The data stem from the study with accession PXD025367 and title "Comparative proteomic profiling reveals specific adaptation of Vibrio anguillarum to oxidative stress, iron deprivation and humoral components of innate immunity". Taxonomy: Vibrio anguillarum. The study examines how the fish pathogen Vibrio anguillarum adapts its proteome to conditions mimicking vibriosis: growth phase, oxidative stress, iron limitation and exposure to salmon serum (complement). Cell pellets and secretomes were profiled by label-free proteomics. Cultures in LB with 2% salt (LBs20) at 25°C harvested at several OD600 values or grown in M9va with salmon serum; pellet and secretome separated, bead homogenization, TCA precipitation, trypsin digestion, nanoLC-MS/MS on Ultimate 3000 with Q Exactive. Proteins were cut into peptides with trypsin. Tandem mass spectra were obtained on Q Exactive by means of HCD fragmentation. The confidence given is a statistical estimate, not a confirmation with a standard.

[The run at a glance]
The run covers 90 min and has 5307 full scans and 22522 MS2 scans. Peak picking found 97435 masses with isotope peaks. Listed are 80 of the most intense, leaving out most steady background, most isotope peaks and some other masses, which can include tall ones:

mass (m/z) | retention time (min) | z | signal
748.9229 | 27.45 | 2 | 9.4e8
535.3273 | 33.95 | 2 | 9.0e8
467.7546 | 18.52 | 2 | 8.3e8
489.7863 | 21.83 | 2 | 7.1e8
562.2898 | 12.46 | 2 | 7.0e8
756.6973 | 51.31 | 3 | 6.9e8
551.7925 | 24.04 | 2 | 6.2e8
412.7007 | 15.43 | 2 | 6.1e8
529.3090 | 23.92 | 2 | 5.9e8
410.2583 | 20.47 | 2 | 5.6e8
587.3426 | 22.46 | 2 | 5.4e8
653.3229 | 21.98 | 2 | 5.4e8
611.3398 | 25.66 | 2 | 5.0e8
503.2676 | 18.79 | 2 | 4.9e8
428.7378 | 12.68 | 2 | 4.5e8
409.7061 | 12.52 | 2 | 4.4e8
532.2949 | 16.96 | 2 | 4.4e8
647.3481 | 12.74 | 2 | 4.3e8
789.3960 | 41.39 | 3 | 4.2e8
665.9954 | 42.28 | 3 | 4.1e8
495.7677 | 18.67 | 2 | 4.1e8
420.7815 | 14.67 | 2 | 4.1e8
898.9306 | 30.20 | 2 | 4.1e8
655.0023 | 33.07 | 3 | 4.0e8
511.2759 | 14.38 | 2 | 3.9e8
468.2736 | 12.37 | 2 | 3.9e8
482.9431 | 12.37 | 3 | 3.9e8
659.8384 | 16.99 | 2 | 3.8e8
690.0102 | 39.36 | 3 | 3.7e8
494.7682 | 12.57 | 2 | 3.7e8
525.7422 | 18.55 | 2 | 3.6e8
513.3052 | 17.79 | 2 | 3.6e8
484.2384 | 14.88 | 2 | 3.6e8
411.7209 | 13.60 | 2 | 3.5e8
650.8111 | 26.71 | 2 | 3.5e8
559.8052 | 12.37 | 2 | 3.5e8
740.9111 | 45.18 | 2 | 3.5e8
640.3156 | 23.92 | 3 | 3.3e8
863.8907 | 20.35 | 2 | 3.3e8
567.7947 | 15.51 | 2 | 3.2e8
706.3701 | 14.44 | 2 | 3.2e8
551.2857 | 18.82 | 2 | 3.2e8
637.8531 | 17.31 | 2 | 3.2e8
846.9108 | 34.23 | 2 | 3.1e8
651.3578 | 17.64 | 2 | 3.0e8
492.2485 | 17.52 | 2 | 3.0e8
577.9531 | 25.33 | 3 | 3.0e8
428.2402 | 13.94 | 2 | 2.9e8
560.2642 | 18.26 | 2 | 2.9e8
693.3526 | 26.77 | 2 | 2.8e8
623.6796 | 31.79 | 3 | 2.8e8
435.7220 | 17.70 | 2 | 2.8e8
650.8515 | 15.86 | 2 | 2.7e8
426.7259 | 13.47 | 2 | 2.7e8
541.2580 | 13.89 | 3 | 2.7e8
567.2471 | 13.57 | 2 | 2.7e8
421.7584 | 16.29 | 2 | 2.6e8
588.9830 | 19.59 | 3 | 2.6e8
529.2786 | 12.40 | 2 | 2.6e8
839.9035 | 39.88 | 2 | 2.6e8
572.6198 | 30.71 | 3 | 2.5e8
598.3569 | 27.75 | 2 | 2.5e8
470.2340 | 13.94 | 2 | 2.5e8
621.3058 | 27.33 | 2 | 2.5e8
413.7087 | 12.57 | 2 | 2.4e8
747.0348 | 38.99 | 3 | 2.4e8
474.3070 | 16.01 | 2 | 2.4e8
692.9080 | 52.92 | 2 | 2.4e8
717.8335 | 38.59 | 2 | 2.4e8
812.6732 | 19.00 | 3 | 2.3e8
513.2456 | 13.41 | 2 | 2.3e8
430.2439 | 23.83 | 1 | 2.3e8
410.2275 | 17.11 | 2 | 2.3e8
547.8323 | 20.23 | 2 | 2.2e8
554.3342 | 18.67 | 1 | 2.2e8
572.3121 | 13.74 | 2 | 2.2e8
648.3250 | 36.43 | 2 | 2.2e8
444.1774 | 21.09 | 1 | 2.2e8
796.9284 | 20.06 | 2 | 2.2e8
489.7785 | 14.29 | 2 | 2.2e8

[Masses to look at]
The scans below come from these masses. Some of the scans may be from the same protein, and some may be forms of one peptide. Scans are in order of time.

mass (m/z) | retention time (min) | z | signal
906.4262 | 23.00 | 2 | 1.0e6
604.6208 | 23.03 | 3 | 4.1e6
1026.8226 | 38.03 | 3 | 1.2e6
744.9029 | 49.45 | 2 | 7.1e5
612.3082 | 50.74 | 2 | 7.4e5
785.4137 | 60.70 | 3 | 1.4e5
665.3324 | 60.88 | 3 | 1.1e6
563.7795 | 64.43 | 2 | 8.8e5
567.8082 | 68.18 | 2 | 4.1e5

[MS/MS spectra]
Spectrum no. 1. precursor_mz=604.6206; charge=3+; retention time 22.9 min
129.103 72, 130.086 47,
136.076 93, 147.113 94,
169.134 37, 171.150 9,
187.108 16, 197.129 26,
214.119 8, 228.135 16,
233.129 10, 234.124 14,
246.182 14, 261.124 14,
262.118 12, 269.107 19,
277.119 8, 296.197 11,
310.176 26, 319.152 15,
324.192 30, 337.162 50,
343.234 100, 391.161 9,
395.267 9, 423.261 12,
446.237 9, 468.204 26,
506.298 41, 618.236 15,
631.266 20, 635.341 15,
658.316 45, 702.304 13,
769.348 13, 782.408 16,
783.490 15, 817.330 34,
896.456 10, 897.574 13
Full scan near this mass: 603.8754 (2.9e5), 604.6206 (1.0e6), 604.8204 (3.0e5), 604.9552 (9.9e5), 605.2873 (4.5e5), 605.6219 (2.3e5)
Best match: AQHMYADVNFEYPVK (prob. 0.99)
From: Fe(3+) ABC transporter substrate-binding protein (PL14_04160, A0ABD4QRL4)
Fragment matches: 343.234 y3, 147.113 y1, 136.076 immonium Y, 129.103 y1-H2O, 337.162 b3, 130.086 y1-NH3, 506.298 y4, 169.134 internal PV-CO, 817.330 b7, 197.129 internal PV, 468.204 b4, 631.266 b5, 269.107 internal HM, 782.408 y6, 635.341 y5, 319.152 b3-H2O, 261.124 internal YP, 234.124 internal NF-CO, 246.182 y2, 702.304 b6, 262.118 internal NF, 896.456 y7, 233.129 internal YP-CO, 391.161 internal NFE, 277.119 internal FE, 214.119 internal VN

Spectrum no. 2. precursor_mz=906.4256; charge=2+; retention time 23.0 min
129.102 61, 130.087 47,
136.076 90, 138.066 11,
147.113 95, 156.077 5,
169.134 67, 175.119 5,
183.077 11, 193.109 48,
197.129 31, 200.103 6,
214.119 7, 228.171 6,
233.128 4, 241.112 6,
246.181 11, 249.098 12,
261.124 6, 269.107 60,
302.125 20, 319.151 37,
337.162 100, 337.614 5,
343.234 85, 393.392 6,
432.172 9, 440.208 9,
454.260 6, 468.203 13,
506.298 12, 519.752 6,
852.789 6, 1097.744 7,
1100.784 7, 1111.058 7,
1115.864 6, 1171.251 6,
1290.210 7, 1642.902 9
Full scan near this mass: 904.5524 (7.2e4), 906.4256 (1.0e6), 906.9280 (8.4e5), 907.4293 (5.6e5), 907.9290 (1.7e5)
Same neutral mass as scan 1, in a different charge state and at about the same time. Recurring here: that scan's b3, b4, y1, y2, y3 and y4.
Best match: AQHMYADVNFEYPVK (prob. 0.99)
From: Fe(3+) ABC transporter substrate-binding protein (PL14_04160, A0ABD4QRL4)
Fragment matches: 337.162 b3, 147.113 y1, 136.076 immonium Y, 343.234 y3, 169.134 internal PV-CO, 129.102 y1-H2O, 269.107 internal HM, 130.087 y1-NH3, 319.151 b3-H2O, 197.129 internal PV, 468.203 b4, 506.298 y4, 246.181 y2, 183.077 b2-NH3, 432.172 internal HMY, 440.208 a4, 214.119 internal VN, 200.103 b2, 241.112 internal HM-CO, 228.171 y2-H2O, 261.124 internal YP, 233.128 internal YP-CO

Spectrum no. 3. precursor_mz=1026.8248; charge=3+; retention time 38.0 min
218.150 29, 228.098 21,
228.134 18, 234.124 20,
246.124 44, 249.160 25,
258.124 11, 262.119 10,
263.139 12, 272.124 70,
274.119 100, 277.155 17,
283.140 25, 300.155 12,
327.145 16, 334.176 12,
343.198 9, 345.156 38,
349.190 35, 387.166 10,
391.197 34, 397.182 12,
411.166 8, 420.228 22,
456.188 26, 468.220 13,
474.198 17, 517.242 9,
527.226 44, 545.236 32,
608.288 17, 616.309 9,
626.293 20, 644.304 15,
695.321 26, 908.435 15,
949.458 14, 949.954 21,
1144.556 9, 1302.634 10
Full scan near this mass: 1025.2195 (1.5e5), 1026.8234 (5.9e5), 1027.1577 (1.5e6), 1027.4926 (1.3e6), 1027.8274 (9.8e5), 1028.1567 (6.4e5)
Best match: SWAEAVYINFPGQNAQGTHVNVSGMAMAK (prob. 0.99)
From: Fe(3+) ABC transporter substrate-binding protein (PL14_04160, A0ABD4QRL4)
Fragment matches: 274.119 b2, 272.124 internal AEA, 246.124 a2, 527.226 b5-H2O, 345.156 b3, 349.190 y3, 391.197 internal YIN, 545.236 b5, 218.150 y2, 695.321 y7, 456.188 b4-H2O, 249.160 internal YI-CO, 283.140 internal PGQ, 420.228 y4, 949.954 y19^2 M+1, 234.124 internal NF-CO, 626.293 b6-H2O, 228.134 internal IN, 277.155 internal YI, 474.198 b4, 608.288 y6, 327.145 b3-H2O, 644.304 b6, 908.435 y9, 949.458 y19^2, 468.220 internal PGQNA, 263.139 internal VY, 300.155 internal EAV, 397.182 internal PGQN, 334.176 internal AVY, 258.124 internal WA, 387.166 internal WAE, 1302.634 y13, 262.119 internal NF, 517.242 a5, 616.309 a6, 1144.556 y11

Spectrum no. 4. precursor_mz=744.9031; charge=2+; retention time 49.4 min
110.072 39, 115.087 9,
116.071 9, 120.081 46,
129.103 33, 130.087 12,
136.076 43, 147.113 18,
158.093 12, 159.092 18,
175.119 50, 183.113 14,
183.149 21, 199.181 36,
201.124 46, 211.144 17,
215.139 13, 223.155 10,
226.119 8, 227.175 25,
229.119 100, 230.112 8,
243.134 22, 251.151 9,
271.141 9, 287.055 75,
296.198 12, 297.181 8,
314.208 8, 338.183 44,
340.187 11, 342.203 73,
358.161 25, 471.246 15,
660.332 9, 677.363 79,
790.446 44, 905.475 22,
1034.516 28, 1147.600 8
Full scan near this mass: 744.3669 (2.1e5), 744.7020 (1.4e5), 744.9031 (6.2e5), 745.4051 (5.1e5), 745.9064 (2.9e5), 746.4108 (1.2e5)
Best match: LDLLEDIPIEYR (prob. 0.99)
From: Gamma-glutamylcyclotransferase family protein (ERJ77_08285, A0AAW4BI39)
Fragment matches: 229.119 b2, 677.363 y5, 342.203 b3, 175.119 y1, 201.124 a2, 338.183 y2, 790.446 y6, 136.076 immonium Y, 199.181 internal LL-CO, 1034.516 y8, 358.161 internal LED, 227.175 internal LL, 243.134 internal LE, 905.475 y7, 183.149 internal IP-CO, 211.144 internal IP, 471.246 internal DLLE, 215.139 internal LE-CO, 158.093 y1-NH3, 340.187 internal PIE, 660.332 y5-NH3, 1147.600 y9, 314.208 a3

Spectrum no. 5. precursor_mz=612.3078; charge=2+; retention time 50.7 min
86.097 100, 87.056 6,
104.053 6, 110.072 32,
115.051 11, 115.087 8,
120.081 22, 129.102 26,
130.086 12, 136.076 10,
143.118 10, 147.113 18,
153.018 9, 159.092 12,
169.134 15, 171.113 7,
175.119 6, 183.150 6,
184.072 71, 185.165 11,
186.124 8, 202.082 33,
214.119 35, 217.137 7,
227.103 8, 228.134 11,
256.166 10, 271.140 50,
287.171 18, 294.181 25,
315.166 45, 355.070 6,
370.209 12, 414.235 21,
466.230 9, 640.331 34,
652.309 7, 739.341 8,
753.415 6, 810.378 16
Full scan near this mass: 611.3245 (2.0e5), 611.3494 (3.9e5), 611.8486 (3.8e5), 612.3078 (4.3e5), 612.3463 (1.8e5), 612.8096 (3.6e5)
Best match: [Carbamyl]-SALVASWGDFK (prob. 0.90)
From: Fe(3+) ABC transporter substrate-binding protein (PL14_04160, A0ABD4QRL4)
Fragment matches: 86.097 immonium L/I, 184.072 b2-H2O, 315.166 b3, 202.082 b2, 129.102 y1-H2O, 294.181 y2, 120.081 immonium F, 414.235 b4, 287.171 a3, 147.113 y1, 810.378 y7, 130.086 y1-NH3, 159.092 immonium W, 143.118 internal VA-CO, 466.230 y4, 739.341 y6, 652.309 y5, 171.113 internal VA

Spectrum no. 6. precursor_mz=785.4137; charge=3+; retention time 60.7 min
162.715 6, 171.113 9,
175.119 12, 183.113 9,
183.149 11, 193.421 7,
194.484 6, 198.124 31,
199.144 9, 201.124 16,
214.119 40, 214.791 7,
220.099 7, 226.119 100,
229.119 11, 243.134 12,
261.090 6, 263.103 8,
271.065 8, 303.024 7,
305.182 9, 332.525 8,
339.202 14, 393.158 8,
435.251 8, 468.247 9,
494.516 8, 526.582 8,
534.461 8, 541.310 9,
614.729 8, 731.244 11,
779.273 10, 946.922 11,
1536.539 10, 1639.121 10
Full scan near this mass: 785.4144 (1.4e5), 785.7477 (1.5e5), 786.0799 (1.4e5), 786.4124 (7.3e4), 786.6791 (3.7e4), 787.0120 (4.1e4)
Best match: no reliable match

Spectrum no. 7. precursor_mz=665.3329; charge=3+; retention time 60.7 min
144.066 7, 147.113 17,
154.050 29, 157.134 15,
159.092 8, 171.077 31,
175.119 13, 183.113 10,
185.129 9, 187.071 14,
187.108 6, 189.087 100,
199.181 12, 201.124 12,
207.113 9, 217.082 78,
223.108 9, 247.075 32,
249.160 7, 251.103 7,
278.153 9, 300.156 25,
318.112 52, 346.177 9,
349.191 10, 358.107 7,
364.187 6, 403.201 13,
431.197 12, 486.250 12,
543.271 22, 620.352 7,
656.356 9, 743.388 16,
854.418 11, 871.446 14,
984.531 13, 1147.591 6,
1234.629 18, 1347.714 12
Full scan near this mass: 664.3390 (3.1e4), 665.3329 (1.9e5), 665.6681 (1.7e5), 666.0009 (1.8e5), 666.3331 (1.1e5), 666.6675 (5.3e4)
Best match: SEMDAIISYLQSLGHAMK (prob. 0.99)
From: Cytochrome-c oxidase, cbb3-type subunit II (ccoO, A0AAW4B611)
Fragment matches: 189.087 a2, 217.082 b2, 318.112 internal MDA, 247.075 internal MD, 300.156 internal DAI, 543.271 y5, 1234.629 y11, 147.113 y1, 743.388 y7, 157.134 internal AI-CO, 187.071 internal DA, 871.446 y8, 984.531 y9, 1347.714 y12, 486.250 y4, 201.124 internal IS, 431.197 internal MDAI, 854.418 y8-NH3, 183.113 internal IS-H2O, 349.191 y3, 278.153 y2, 656.356 y6, 185.129 internal AI, 346.177 internal ISY-H2O, 223.108 internal SY-CO, 251.103 internal SY, 364.187 internal ISY, 1147.591 y10

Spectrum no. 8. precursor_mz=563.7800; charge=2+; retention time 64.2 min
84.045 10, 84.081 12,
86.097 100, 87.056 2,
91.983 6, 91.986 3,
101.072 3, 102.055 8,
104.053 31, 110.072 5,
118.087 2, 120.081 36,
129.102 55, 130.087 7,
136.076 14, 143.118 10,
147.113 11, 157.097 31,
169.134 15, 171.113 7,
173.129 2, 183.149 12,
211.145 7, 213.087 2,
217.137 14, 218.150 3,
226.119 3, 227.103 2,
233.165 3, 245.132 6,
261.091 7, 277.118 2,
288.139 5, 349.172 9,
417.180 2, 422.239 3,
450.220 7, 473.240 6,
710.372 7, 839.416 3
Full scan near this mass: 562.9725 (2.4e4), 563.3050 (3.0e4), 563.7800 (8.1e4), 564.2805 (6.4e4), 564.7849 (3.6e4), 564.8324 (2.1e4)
Best match: [Carbamyl]-LMEFLTSDK (prob. 0.90)
From: Fe(3+) ABC transporter substrate-binding protein (PL14_04160, A0ABD4QRL4)
Fragment matches: 86.097 immonium L/I, 129.102 a1, 120.081 immonium F, 104.053 immonium M, 157.097 b1, 84.081 immonium K-NH3, 147.113 y1, 84.045 immonium E-H2O, 349.172 y3, 102.055 immonium E, 130.087 y1-NH3, 450.220 y4, 261.091 internal ME, 710.372 y6, 288.139 b2, 839.416 y7, 417.180 b3, 277.118 internal EF

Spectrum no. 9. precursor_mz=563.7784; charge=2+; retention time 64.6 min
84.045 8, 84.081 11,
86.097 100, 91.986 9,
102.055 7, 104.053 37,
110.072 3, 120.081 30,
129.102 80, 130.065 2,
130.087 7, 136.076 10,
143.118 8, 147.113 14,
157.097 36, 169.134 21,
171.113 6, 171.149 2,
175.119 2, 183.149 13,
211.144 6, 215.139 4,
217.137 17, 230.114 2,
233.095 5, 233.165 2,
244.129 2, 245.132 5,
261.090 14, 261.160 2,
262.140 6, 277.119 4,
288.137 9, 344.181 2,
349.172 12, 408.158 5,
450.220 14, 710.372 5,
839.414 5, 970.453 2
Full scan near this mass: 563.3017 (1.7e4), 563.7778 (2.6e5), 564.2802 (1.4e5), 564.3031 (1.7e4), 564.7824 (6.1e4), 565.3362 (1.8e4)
The same precursor as scan 8 and at about the same time. The peaks in common include that scan's b1, b2, y1, y3, y4, y6 and y7.
Best match: [Carbamyl]-LMEFLTSDK (prob. 0.90)
From: Fe(3+) ABC transporter substrate-binding protein (PL14_04160, A0ABD4QRL4)
Fragment matches: 86.097 immonium L/I, 129.102 a1, 104.053 immonium M, 157.097 b1, 120.081 immonium F, 450.220 y4, 147.113 y1, 261.090 internal ME, 349.172 y3, 84.081 immonium K-NH3, 288.137 b2, 84.045 immonium E-H2O, 102.055 immonium E, 130.087 y1-NH3, 262.140 y2, 710.372 y6, 839.414 y7, 233.095 internal ME-CO, 408.158 internal MEF, 277.119 internal EF, 215.139 internal LT, 233.165 internal FL-CO, 261.160 internal FL, 970.453 y8, 244.129 y2-H2O

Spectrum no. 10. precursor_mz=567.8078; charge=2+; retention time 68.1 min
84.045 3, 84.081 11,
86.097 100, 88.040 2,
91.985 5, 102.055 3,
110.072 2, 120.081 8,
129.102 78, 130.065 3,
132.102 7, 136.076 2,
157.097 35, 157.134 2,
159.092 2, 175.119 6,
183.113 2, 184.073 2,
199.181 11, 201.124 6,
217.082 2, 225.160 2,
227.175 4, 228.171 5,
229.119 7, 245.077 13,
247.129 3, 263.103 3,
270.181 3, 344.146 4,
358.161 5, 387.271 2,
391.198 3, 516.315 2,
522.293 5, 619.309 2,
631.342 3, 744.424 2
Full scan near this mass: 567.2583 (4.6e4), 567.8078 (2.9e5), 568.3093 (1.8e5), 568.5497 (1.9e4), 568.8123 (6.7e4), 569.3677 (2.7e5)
Best match: [Carbamyl]-LLDEVKFDL (prob. 0.90)
From: Fe(3+) ABC transporter substrate-binding protein (PL14_04160, A0ABD4QRL4)
Fragment matches: 86.097 immonium L/I, 129.102 a1, 157.097 b1, 245.077 internal DE, 84.081 immonium K-NH3, 120.081 immonium F, 229.119 y2-H2O, 132.102 y1, 358.161 internal LDE, 522.293 y4, 228.171 internal VK, 344.146 internal DEV, 270.181 b2, 391.198 internal KFD, 263.103 internal FD, 84.045 immonium E-H2O, 102.055 immonium E, 247.129 y2, 217.082 internal DE-CO, 88.040 immonium D

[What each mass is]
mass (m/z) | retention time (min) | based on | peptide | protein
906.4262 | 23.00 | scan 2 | AQHMYADVNFEYPVK | Fe(3+) ABC transporter substrate-binding protein (A0ABD4QRL4)
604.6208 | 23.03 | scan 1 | AQHMYADVNFEYPVK | Fe(3+) ABC transporter substrate-binding protein (A0ABD4QRL4)
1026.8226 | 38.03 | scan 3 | SWAEAVYINFPGQNAQGTHVNVSGMAMAK | Fe(3+) ABC transporter substrate-binding protein (A0ABD4QRL4)
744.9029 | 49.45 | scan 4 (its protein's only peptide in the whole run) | LDLLEDIPIEYR | Gamma-glutamylcyclotransferase family protein (A0AAW4BI39) (rests on one peptide)
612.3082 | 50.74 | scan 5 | [Carbamyl]-SALVASWGDFK | Fe(3+) ABC transporter substrate-binding protein (A0ABD4QRL4)
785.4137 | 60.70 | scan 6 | unlabelled | -
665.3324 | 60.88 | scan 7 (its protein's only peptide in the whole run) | SEMDAIISYLQSLGHAMK | ccoO (rests on one peptide)
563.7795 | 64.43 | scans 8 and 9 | [Carbamyl]-LMEFLTSDK | Fe(3+) ABC transporter substrate-binding protein (A0ABD4QRL4)
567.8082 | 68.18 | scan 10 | [Carbamyl]-LLDEVKFDL | Fe(3+) ABC transporter substrate-binding protein (A0ABD4QRL4)

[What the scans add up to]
- Scans 1, 2, 3, 5, 8, 9 and 10: 5 peptides of Fe(3+) ABC transporter substrate-binding protein (PL14_04160, A0ABD4QRL4). These scans cover residues 232-260, 271-294, 300-310 and 329-337 of its 337 residues.